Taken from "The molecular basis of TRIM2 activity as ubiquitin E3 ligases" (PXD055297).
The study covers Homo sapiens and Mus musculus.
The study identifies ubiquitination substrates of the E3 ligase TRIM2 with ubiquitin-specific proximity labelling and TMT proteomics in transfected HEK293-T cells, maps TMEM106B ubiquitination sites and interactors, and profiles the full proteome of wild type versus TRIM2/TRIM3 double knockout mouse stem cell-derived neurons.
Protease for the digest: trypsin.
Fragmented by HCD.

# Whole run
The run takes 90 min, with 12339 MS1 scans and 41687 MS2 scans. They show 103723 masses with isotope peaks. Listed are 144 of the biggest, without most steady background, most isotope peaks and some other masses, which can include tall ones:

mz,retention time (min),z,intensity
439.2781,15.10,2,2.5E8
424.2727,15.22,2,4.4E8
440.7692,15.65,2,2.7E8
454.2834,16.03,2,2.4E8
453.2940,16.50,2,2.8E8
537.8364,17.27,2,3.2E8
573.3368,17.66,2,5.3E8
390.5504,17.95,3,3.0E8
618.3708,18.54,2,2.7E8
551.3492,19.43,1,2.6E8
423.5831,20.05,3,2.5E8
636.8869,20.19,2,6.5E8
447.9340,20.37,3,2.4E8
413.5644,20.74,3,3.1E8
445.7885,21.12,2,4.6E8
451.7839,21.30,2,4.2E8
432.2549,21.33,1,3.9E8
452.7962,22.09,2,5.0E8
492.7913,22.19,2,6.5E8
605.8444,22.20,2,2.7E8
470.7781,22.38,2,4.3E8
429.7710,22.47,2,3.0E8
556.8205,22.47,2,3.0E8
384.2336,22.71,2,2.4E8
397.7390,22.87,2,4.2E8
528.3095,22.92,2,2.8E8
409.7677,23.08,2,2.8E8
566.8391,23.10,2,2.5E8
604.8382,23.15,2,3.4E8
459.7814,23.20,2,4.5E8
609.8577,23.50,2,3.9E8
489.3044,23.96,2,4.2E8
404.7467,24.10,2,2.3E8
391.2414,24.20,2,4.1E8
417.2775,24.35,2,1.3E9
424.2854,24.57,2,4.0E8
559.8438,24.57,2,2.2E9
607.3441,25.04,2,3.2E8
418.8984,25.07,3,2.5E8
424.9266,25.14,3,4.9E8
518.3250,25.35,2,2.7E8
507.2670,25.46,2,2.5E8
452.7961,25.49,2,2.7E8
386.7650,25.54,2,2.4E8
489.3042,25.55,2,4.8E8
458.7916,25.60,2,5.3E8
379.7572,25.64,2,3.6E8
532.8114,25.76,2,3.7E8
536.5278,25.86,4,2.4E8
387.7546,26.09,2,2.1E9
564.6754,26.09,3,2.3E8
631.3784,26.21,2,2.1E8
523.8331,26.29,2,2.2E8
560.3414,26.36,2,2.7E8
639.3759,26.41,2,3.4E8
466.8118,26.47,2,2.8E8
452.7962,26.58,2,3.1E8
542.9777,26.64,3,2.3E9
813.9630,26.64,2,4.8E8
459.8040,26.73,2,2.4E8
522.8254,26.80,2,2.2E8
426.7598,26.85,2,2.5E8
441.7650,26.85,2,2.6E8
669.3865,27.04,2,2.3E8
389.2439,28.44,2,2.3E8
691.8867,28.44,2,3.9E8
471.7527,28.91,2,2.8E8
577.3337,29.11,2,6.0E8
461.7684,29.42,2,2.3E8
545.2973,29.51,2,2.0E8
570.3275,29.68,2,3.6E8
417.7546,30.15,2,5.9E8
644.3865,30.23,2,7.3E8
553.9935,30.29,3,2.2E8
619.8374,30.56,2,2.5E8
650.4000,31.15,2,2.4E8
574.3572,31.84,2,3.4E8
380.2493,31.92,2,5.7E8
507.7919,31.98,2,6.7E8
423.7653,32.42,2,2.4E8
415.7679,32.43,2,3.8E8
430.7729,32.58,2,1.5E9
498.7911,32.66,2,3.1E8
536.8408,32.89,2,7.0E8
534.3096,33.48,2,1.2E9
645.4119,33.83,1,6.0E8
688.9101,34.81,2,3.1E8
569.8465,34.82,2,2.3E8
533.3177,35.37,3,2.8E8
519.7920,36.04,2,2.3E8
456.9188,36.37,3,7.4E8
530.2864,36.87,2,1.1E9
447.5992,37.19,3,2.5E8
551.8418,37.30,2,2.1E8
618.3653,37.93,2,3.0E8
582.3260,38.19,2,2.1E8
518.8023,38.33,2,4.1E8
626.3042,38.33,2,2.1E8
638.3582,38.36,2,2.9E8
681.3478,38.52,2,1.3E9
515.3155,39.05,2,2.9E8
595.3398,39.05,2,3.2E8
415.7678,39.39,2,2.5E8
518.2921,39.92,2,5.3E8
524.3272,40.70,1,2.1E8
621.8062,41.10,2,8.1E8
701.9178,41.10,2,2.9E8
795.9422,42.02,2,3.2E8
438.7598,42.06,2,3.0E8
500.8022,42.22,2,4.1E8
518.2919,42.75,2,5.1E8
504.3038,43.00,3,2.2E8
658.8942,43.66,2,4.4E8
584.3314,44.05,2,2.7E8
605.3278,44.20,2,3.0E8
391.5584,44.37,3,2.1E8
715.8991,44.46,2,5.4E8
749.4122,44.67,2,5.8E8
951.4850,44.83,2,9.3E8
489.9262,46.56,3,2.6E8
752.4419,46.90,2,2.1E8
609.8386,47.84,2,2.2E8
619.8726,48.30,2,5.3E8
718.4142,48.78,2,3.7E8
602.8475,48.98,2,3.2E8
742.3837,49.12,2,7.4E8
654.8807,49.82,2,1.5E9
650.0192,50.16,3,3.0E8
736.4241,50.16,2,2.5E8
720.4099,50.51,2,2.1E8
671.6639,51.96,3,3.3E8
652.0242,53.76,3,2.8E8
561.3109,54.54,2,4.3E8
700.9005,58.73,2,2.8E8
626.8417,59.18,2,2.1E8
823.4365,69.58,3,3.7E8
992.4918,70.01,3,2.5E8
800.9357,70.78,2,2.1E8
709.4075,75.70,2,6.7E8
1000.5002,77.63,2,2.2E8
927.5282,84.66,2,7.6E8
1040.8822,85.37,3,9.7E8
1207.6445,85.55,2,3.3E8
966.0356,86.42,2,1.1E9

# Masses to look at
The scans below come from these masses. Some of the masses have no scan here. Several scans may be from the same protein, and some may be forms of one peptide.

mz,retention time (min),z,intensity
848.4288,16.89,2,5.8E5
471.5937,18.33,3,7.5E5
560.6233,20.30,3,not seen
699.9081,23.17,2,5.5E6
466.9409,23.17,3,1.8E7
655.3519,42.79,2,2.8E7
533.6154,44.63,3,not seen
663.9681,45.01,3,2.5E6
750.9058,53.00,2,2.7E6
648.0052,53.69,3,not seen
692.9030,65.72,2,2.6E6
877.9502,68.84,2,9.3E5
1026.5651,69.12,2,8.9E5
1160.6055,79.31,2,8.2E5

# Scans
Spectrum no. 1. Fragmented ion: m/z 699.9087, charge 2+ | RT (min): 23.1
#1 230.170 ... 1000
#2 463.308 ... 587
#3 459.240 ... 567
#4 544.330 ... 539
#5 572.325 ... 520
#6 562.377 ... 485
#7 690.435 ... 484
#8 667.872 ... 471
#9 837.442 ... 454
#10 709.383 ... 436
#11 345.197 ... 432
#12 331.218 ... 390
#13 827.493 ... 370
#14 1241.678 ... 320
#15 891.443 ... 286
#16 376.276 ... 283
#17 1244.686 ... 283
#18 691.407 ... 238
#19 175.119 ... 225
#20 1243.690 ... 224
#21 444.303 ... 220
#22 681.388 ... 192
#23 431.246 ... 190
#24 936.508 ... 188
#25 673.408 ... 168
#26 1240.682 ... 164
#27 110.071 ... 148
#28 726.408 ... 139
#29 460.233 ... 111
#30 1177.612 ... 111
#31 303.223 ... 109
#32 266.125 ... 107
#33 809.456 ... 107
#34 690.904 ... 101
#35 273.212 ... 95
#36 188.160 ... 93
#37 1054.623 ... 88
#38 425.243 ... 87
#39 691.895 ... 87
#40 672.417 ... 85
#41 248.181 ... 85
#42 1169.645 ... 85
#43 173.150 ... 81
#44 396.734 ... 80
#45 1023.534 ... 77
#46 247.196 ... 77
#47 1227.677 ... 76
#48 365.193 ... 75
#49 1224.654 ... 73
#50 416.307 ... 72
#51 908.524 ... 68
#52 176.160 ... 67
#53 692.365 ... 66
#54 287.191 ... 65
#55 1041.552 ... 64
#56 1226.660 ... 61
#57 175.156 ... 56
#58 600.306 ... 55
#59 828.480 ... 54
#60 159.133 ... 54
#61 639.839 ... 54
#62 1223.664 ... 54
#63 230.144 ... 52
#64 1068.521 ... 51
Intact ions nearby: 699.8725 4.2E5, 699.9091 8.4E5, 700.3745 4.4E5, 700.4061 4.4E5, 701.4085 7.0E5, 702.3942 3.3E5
Annotated peaks:
376.276	y1 +K[TMT6plex]
463.308	y2 +S
562.377	y3 +V
690.435	y4 +Q
827.493	y5 +H
1054.623	y7 +NL
345.197	b1 +[TMT6plex]-D
459.240	b2 +N
572.325	b3 +L
709.383	b4 +H
837.442	b5 +Q
936.508	b6 +V
1023.534	b7 +S
673.408	y4-NH3
431.246	a2
544.330	a3
681.388	a4
690.904	precursor-H2O++
266.125	internal-HQ
365.193	internal-NLH
110.071	immonium H
230.170	cleaved tag
Peptide: [TMT6plex]-DNLHQVSK[TMT6plex] - 99%
Protein: mRNA turnover protein 4 homolog (Mrto4, Q9D0I8)

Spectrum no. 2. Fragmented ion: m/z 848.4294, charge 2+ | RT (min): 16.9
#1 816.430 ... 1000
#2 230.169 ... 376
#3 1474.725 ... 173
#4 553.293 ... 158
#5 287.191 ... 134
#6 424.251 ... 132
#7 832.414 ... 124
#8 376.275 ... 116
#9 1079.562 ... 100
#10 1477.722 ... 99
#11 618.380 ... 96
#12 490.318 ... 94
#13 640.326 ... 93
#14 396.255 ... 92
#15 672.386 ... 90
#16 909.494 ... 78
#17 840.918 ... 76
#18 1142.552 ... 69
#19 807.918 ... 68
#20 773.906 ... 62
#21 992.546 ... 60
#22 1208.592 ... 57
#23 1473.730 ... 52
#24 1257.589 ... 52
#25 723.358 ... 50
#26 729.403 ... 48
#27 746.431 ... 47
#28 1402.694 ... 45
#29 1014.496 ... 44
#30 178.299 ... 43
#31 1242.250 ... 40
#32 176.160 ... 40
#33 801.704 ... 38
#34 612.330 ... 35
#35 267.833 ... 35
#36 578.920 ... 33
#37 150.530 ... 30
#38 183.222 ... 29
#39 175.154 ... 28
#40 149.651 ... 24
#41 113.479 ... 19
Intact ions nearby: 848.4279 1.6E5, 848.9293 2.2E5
Annotated peaks:
376.275	y1 +K[TMT6plex]
490.318	y2 +N
618.380	y3 +Q
746.431	y4 +Q
909.494	y5 +Y
287.191	b1 +[TMT6plex]-G
424.251	b2 +H
553.293	b3 +E
640.326	b4 +S
729.403	y4-NH3
1079.562	y7-CH4SO
723.358	b5-CH4SO
396.255	a2
612.330	a4
816.430	precursor-CH4SO++
230.169	cleaved tag
Peptide: [TMT6plex]-GHESM[Oxidation]YQQNK[TMT6plex] - 99%
Protein: Phospholipid phosphatase-related protein type 3 (Plppr3, Q7TPB0)

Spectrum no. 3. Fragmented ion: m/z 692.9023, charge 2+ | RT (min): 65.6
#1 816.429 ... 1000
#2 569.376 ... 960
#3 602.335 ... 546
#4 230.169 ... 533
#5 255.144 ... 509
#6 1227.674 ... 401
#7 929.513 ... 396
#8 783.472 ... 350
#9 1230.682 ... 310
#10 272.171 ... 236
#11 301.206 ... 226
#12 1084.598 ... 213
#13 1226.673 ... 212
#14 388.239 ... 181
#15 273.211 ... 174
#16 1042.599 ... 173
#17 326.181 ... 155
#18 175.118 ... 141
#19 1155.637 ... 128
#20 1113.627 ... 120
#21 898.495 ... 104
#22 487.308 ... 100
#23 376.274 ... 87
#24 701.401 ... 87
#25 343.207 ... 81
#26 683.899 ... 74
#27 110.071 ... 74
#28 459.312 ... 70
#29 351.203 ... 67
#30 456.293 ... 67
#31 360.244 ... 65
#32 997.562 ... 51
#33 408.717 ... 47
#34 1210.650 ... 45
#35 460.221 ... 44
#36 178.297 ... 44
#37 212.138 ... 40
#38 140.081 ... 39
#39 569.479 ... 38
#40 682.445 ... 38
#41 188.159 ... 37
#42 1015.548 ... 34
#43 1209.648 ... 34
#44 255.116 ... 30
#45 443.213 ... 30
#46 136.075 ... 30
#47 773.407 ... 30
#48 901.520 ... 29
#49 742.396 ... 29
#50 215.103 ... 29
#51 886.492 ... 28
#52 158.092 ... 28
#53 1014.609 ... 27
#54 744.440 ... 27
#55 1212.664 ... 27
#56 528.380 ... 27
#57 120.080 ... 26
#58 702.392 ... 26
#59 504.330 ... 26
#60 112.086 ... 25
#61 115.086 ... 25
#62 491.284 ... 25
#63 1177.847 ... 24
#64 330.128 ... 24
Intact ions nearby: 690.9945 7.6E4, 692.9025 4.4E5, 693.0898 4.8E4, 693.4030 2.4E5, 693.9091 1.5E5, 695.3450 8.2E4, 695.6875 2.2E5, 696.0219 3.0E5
Annotated peaks:
175.118	y1 +R
272.171	y2 +P
343.207	y3 +A
456.293	y4 +L
569.376	y5 +L
783.472	y7 +VD
898.495	y8 +D
997.562	y9 +V
1084.598	y10 +S
301.206	b1 +[TMT6plex]-A
388.239	b2 +S
487.308	b3 +V
602.335	b4 +D
701.401	b5 +V
816.429	b6 +D
929.513	b7 +L
1042.599	b8 +L
1113.627	b9 +A
158.092	y1-NH3
255.144	y2-NH3
326.181	y3-NH3
273.211	a1
360.244	a2
459.312	a3
901.520	a7
683.899	precursor-H2O++
215.103	internal-VD
330.128	internal-DVD
443.213	internal-DVDL
112.086	immonium R-NH3
230.169	cleaved tag
Peptide: [TMT6plex]-ASVDVDLLAPR - 99%
Protein: Phospholipid phosphatase-related protein type 3 (Plppr3, Q7TPB0)

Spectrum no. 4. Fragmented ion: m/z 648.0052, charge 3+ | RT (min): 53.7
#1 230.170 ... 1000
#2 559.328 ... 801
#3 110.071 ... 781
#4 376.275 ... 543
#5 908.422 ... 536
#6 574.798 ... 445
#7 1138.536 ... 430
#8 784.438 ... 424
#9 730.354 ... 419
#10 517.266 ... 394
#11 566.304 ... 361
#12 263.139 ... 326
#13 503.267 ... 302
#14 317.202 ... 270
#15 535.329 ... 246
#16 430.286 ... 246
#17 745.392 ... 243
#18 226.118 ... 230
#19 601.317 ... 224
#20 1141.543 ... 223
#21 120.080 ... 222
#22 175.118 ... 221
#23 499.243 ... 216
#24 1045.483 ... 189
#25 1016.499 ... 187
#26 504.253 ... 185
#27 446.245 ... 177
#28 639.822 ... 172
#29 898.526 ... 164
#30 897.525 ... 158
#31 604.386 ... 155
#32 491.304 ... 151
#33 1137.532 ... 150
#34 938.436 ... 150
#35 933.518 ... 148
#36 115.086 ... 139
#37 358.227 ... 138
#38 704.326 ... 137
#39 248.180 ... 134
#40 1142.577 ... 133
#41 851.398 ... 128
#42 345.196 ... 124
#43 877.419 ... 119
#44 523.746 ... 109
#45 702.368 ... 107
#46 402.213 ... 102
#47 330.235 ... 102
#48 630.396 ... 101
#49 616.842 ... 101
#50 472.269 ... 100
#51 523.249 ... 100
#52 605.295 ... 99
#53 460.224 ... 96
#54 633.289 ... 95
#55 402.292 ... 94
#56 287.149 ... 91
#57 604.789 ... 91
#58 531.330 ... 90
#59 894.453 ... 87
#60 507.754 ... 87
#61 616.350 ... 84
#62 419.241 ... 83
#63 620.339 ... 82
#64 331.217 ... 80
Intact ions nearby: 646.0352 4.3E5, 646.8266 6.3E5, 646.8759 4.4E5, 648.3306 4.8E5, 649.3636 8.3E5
Annotated peaks:
175.118	y1 +R
504.253	y5
633.289	y6 +E
704.326	y7 +A
851.398	y8 +F
908.422	y9 +G
1045.483	y10 +H
523.249	y10++
345.196	b1 +[TMT6plex]-D
446.245	b2 +T
559.328	b3 +L
784.438	b5 +PQ
897.525	b6 +L
1141.543	y11-NH3
317.202	a1
531.330	a3
110.071	immonium H
120.080	immonium F
230.170	cleaved tag
523.746	y10++ 13C
898.526	b6 13C
Peptide: [TMT6plex]-DTLPQLHGFAEGSGQR - 99%
Protein: Dedicator of cytokinesis protein 6 (Dock6, Q8VDR9)

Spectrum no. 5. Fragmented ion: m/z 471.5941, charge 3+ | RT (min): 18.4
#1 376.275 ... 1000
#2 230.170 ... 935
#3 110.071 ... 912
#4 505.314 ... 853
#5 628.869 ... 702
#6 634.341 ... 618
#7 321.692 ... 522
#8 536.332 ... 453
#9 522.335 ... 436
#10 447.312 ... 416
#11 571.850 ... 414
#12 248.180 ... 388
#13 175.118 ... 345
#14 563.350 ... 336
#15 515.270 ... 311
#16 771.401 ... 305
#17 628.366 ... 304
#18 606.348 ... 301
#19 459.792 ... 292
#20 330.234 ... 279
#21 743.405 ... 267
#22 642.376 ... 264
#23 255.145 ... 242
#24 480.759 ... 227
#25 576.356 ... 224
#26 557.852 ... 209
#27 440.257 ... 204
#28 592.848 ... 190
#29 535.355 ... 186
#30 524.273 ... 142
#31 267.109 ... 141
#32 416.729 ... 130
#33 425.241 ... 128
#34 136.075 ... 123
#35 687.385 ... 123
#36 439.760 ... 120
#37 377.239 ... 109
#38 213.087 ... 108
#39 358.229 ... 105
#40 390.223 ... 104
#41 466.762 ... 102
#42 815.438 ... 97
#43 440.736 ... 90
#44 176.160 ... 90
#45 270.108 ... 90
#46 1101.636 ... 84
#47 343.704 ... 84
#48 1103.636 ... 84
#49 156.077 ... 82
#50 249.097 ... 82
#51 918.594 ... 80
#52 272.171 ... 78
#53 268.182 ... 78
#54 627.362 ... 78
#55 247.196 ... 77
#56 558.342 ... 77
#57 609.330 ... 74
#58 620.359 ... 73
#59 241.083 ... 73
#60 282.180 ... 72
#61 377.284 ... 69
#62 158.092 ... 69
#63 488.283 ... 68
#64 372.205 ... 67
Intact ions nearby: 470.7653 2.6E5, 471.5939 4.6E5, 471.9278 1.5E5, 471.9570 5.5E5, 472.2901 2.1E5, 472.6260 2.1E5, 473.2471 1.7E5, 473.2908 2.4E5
Annotated peaks:
376.275	y1 +K[TMT6plex]
505.314	y2 +E
642.376	y3 +H
321.692	y3++
390.223	y4++ +H
377.239	b1 +[TMT6plex]-F
634.341	b3 +QE
771.401	b4 +H
606.348	a3
743.405	a4
110.071	immonium H
230.170	cleaved tag
Peptide: [TMT6plex]-FQEHHEK[TMT6plex] - 95%
Protein: USP6 N-terminal-like protein (Usp6nl, Q80XC3)

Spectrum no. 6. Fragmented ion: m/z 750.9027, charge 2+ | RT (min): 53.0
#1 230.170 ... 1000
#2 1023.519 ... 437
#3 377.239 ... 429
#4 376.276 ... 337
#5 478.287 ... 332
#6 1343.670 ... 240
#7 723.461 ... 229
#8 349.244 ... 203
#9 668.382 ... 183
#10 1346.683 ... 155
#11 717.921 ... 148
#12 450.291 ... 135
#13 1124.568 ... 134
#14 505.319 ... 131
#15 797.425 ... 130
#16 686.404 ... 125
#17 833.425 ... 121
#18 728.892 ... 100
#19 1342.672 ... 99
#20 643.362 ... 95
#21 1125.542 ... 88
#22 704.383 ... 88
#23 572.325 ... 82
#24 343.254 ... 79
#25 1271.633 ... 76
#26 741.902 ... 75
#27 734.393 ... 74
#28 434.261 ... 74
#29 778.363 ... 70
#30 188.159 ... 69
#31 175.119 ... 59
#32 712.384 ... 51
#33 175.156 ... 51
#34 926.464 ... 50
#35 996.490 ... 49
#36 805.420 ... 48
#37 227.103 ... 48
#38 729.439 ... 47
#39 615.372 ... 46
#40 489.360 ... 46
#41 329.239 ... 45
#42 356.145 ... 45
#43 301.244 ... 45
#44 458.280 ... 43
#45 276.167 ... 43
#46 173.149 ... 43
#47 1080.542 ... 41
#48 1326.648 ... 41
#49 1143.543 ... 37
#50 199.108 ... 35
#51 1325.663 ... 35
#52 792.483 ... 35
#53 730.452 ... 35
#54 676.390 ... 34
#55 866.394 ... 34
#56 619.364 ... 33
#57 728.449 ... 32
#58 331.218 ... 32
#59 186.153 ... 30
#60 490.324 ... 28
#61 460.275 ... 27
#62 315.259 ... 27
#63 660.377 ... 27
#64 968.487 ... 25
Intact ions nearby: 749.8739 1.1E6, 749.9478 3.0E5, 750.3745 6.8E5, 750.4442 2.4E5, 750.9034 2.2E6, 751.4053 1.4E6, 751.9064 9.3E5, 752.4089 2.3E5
Annotated peaks:
376.276	y1 +K[TMT6plex]
505.319	y2 +E
668.382	y3 +Y
797.425	y4 +E
926.464	y5 +E
1023.519	y6 +P
1124.568	y7 +T
377.239	b1 +[TMT6plex]-F
478.287	b2 +T
704.383	b4 +PE
833.425	b5 +E
996.490	b6 +Y
460.275	b2-H2O
349.244	a1
450.291	a2
676.390	a4
968.487	a6
741.902	precursor-H2O++
199.108	internal-TP
227.103	internal-PE
356.145	internal-PEE
230.170	cleaved tag
Peptide: [TMT6plex]-FTPEEYEK[TMT6plex] - 99%
Protein: Transmembrane protein 107 (Tmem107, Q9CPV0)

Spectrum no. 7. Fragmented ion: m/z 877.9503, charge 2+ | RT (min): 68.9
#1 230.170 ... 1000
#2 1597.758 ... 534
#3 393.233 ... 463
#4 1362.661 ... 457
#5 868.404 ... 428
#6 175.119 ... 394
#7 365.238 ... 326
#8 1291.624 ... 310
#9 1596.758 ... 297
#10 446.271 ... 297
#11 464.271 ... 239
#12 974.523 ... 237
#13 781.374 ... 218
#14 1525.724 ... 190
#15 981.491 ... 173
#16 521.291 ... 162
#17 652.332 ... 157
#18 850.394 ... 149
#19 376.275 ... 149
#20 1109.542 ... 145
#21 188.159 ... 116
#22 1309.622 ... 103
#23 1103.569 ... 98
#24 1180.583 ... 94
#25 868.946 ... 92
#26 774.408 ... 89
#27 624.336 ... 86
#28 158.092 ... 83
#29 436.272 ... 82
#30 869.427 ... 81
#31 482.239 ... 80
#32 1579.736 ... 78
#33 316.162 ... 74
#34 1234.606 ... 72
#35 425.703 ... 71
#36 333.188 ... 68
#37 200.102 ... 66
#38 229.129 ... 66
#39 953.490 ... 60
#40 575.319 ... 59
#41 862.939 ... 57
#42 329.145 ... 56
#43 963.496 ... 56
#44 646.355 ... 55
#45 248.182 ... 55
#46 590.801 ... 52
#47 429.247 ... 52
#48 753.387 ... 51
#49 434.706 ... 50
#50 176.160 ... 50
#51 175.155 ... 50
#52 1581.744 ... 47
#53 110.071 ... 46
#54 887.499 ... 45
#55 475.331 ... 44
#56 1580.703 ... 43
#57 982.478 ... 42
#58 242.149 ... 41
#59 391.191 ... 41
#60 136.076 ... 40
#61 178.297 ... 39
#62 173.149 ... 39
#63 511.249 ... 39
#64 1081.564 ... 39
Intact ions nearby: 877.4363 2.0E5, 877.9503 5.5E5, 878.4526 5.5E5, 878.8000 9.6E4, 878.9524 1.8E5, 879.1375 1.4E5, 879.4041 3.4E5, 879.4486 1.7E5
Annotated peaks:
175.119	y1 +R
333.188	y3 +SA
446.271	y4 +L
575.319	y5 +E
646.355	y6 +A
774.408	y7 +Q
887.499	y8 +I
974.523	y9 +S
1103.569	y10 +E
1234.606	y11 +M
1291.624	y12 +G
1362.661	y13 +A
393.233	b1 +[TMT6plex]-Y
464.271	b2 +A
521.291	b3 +G
652.332	b4 +M
781.374	b5 +E
868.404	b6 +S
981.491	b7 +I
1109.542	b8 +Q
1180.583	b9 +A
1309.622	b10 +E
158.092	y1-NH3
229.129	y2-NH3
316.162	y3-NH3
429.247	y4-NH3
850.394	b6-H2O
365.238	a1
436.272	a2
624.336	a4
953.490	a7
868.946	precursor-H2O++
869.427	precursor-NH3++
200.102	internal-QA
242.149	internal-IQ
329.145	internal-QAE
136.076	immonium Y
230.170	cleaved tag
Peptide: [TMT6plex]-YAGMESIQAELSAR - 99%
Protein: eEF1A lysine and N-terminal methyltransferase (Mettl13, Q91YR5)

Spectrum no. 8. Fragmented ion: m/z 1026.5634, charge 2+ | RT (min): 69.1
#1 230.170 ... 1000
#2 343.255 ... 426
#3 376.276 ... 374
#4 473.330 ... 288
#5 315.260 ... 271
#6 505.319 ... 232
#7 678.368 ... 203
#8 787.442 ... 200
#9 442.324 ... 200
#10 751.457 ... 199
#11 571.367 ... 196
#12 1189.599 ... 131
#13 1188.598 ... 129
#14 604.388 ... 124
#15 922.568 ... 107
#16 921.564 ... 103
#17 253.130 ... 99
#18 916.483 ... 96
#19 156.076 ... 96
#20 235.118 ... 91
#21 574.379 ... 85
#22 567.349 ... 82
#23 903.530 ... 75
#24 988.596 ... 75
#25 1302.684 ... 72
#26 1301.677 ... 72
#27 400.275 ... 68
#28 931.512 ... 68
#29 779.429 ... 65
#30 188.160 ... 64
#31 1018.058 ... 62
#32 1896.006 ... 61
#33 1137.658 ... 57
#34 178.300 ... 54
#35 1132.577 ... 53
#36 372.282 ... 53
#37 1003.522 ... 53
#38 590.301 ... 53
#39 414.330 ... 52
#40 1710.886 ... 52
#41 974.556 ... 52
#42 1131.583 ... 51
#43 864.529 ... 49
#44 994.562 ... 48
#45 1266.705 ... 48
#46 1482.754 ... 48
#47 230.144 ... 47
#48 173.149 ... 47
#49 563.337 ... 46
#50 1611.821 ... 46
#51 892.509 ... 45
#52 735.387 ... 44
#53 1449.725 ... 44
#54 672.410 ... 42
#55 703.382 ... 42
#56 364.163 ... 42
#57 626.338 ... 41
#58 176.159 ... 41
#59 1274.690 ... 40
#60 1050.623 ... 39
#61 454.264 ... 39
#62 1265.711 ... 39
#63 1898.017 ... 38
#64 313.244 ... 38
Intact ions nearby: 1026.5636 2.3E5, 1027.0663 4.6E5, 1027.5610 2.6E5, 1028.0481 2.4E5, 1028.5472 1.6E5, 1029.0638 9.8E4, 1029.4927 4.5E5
Annotated peaks:
376.276	y1 +K[TMT6plex]
505.319	y2 +E
604.388	y3 +V
751.457	y4 +F
921.564	y6 +GI
343.255	b1 +[TMT6plex]-I
442.324	b2 +V
571.367	b3 +E
672.410	b4 +T
787.442	b5 +D
916.483	b6 +E
1003.522	b7 +S
1131.583	b8 +Q
1188.598	b9 +G
1301.677	b10 +I
315.260	a1
414.330	a2
1018.058	precursor-NH3++
230.170	cleaved tag
922.568	y6 13C
1132.577	b8 13C
1189.599	b9 13C
1302.684	b10 13C
Peptide: [TMT6plex]-IVETDESQGIFVEK[TMT6plex] - 99%
Protein: Adhesion G protein-coupled receptor A3 (Adgra3, Q7TT36)

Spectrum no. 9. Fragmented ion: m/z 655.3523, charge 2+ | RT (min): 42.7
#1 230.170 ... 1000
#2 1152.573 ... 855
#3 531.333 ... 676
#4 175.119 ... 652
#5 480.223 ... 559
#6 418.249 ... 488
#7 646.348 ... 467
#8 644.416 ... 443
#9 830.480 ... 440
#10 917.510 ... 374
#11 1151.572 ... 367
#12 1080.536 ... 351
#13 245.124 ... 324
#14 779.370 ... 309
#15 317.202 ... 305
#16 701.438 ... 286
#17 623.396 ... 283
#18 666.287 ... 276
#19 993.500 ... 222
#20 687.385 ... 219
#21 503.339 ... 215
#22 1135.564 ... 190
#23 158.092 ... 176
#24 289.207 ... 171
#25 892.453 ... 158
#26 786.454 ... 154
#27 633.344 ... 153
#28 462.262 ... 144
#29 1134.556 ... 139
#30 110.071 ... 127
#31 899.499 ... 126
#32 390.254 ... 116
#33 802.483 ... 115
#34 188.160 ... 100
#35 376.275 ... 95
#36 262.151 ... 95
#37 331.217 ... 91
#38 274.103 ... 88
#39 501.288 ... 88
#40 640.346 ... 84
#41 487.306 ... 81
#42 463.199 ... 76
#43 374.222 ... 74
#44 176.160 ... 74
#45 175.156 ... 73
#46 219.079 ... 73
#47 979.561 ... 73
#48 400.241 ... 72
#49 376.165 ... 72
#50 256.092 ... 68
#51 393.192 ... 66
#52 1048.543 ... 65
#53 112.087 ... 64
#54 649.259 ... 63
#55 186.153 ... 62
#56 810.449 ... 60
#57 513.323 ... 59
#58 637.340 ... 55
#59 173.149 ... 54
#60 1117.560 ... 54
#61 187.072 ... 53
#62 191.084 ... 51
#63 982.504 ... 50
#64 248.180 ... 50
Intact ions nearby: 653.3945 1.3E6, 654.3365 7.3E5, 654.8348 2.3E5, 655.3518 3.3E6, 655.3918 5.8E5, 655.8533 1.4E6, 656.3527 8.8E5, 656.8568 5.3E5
Annotated peaks:
175.119	y1 +R
262.151	y2 +S
393.192	y3 +M
480.223	y4 +S
666.287	y6 +GE
779.370	y7 +I
892.453	y8 +I
993.500	y9 +T
317.202	b1 +[TMT6plex]-S
418.249	b2 +T
531.333	b3 +I
644.416	b4 +I
701.438	b5 +G
830.480	b6 +E
917.510	b7 +S
1048.543	b8 +M
158.092	y1-NH3
245.124	y2-NH3
376.165	y3-NH3
463.199	y4-NH3
649.259	y6-NH3
400.241	b2-H2O
513.323	b3-H2O
899.499	b7-H2O
289.207	a1
390.254	a2
503.339	a3
802.483	a6
646.348	precursor-H2O++
187.072	internal-GE
191.084	internal-SM-CO
219.079	internal-SM
256.092	internal-GES-H2O
274.103	internal-GES
112.087	immonium R-NH3
230.170	cleaved tag
Peptide: [TMT6plex]-STIIGESMSR - 99%
Protein: Arginine--tRNA ligase, cytoplasmic (Rars1, Q9D0I9)

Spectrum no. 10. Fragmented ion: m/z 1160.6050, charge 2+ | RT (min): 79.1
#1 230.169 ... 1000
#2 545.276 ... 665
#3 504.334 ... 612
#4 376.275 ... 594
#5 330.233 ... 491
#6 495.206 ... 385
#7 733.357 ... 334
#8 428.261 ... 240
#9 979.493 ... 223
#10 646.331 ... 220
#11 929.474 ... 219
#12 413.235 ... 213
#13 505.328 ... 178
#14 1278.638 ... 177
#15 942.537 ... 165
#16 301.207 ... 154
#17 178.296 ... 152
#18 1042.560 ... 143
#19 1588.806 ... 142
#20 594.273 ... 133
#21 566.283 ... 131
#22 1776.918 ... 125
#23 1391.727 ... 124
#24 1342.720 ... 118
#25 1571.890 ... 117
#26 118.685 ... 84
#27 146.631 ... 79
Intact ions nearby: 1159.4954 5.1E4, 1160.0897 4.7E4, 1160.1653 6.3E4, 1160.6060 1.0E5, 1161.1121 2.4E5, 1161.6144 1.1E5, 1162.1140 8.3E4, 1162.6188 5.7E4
Annotated peaks:
376.275	y1 +K[TMT6plex]
504.334	y2 +Q
979.493	y6
1278.638	y9 +GEL
1391.727	y10 +I
301.207	b1 +[TMT6plex]-A
545.276	b3 +ED
646.331	b4 +T
733.357	b5 +S
929.474	b7 +PV
1042.560	b8 +I
230.169	cleaved tag
Peptide: [TMT6plex]-AEDTSPVIGELWSSDQK[TMT6plex] - 99%
Protein: Ankyrin repeat and LEM domain-containing protein 2 (Ankle2, Q6P1H6)

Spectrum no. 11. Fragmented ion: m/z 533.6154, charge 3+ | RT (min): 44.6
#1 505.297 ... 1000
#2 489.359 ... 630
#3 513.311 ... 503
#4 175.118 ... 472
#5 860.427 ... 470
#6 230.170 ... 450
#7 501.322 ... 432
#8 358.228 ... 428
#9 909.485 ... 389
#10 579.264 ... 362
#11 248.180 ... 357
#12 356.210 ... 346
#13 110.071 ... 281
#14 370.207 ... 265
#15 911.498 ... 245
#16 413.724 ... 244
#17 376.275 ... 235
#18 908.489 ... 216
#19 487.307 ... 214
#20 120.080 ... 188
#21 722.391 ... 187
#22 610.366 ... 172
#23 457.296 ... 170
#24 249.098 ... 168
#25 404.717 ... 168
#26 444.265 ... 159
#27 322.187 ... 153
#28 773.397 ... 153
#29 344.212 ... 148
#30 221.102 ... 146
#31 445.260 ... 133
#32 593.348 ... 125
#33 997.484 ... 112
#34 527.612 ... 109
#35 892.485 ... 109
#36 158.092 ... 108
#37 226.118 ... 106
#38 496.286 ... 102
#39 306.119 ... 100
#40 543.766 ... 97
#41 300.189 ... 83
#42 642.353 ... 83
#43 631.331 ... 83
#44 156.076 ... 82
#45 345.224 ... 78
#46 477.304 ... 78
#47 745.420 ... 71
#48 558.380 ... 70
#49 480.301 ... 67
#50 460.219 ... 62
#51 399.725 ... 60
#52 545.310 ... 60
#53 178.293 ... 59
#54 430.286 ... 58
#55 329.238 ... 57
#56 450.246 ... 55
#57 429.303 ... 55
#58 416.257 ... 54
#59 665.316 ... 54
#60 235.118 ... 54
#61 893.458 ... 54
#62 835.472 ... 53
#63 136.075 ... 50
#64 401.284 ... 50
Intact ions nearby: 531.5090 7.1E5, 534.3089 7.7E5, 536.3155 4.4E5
Annotated peaks:
175.118	y1 +R
416.257	y3 +QL
513.311	y4 +P
642.353	y5 +E
773.397	y6 +M
860.427	y7 +S
997.484	y8 +H
358.228	b1 +[TMT6plex]-Q
505.297	b2 +F
370.207	b4++ +PH
413.724	b5++ +S
543.766	b7++ +ME
158.092	y1-NH3
496.286	y4-NH3
404.717	b5-H2O++
477.304	a2
527.612	precursor-H2O+++
226.118	internal-PQ
235.118	internal-PH
110.071	immonium H
120.080	immonium F
230.170	cleaved tag
Peptide: [TMT6plex]-QFPHSMEPQLR - 99%
Protein: mRNA turnover protein 4 homolog (Mrto4, Q9D0I8)

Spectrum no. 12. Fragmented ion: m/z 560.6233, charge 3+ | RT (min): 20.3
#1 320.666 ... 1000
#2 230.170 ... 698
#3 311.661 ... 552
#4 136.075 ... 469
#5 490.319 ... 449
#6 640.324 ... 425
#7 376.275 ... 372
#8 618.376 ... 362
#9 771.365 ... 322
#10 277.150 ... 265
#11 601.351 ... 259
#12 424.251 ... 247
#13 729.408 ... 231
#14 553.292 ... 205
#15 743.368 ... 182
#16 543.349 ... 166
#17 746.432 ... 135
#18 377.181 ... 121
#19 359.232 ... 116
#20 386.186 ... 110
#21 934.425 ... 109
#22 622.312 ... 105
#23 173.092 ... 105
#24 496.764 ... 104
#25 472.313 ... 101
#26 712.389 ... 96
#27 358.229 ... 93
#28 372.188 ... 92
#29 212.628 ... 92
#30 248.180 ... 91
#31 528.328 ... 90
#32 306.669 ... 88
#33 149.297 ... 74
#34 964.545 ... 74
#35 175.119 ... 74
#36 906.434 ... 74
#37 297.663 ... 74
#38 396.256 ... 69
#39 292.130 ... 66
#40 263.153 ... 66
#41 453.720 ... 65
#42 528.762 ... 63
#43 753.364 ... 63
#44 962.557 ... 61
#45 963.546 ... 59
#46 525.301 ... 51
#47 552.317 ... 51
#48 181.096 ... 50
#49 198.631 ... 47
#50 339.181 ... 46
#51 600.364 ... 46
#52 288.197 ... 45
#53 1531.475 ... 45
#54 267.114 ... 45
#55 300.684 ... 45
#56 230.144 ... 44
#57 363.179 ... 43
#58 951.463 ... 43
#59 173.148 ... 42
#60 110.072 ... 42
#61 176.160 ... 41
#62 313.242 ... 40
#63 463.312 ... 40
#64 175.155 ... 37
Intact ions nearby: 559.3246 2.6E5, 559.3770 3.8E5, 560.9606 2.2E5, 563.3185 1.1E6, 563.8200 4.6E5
Against scan 2, this peptide measures about 16.00 Da lighter. Recurring here: that scan's b2, b3, b4, y1, y2, y3 and y4.
Annotated peaks:
376.275	y1 +K[TMT6plex]
490.319	y2 +N
618.376	y3 +Q
746.432	y4 +Q
424.251	b2 +[TMT6plex]-GH
212.628	b2++
553.292	b3 +E
277.150	b3++
640.324	b4 +S
320.666	b4++
771.365	b5 +M
386.186	b5++
934.425	b6 +Y
600.364	y3-H2O
601.351	y3-NH3
729.408	y4-NH3
622.312	b4-H2O
311.661	b4-H2O++
377.181	b5-H2O++
396.256	a2
525.301	a3
743.368	a5
906.434	a6
292.130	internal-YQ
110.072	immonium H
136.075	immonium Y
230.170	cleaved tag
Peptide: [TMT6plex]-GHESMYQQNK[TMT6plex] - 99%
Protein: Phospholipid phosphatase-related protein type 3 (Plppr3, Q7TPB0)

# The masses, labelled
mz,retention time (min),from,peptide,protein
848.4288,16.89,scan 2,[TMT6plex]-GHESM[Oxidation]YQQNK[TMT6plex],Plppr3
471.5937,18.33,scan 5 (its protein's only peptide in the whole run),[TMT6plex]-FQEHHEK[TMT6plex],Usp6nl (rests on one peptide)
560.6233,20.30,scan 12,[TMT6plex]-GHESMYQQNK[TMT6plex],Plppr3
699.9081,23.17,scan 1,[TMT6plex]-DNLHQVSK[TMT6plex],Mrto4
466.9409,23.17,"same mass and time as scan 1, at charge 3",[TMT6plex]-DNLHQVSK[TMT6plex],Mrto4
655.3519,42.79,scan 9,[TMT6plex]-STIIGESMSR,Rars1
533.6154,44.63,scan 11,[TMT6plex]-QFPHSMEPQLR,Mrto4
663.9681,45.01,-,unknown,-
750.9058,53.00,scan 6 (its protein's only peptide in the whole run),[TMT6plex]-FTPEEYEK[TMT6plex],Tmem107 (rests on one peptide)
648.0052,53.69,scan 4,[TMT6plex]-DTLPQLHGFAEGSGQR,Dock6
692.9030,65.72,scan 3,[TMT6plex]-ASVDVDLLAPR,Plppr3
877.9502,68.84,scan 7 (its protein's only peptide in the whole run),[TMT6plex]-YAGMESIQAELSAR,Mettl13 (rests on one peptide)
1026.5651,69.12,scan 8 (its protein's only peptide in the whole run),[TMT6plex]-IVETDESQGIFVEK[TMT6plex],Adgra3 (rests on one peptide)
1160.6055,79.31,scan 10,[TMT6plex]-AEDTSPVIGELWSSDQK[TMT6plex],Ankle2

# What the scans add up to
- Scans 1 and 11: 2 peptides of mRNA turnover protein 4 homolog (Mrto4, Q9D0I8). These scans cover residues 87-94 and 144-154 of its 239 residues.
- Scans 2, 3 and 12: 2 peptides of Phospholipid phosphatase-related protein type 3 (Plppr3, Q7TPB0). These scans cover residues 308-317 and 350-360 of its 716 residues.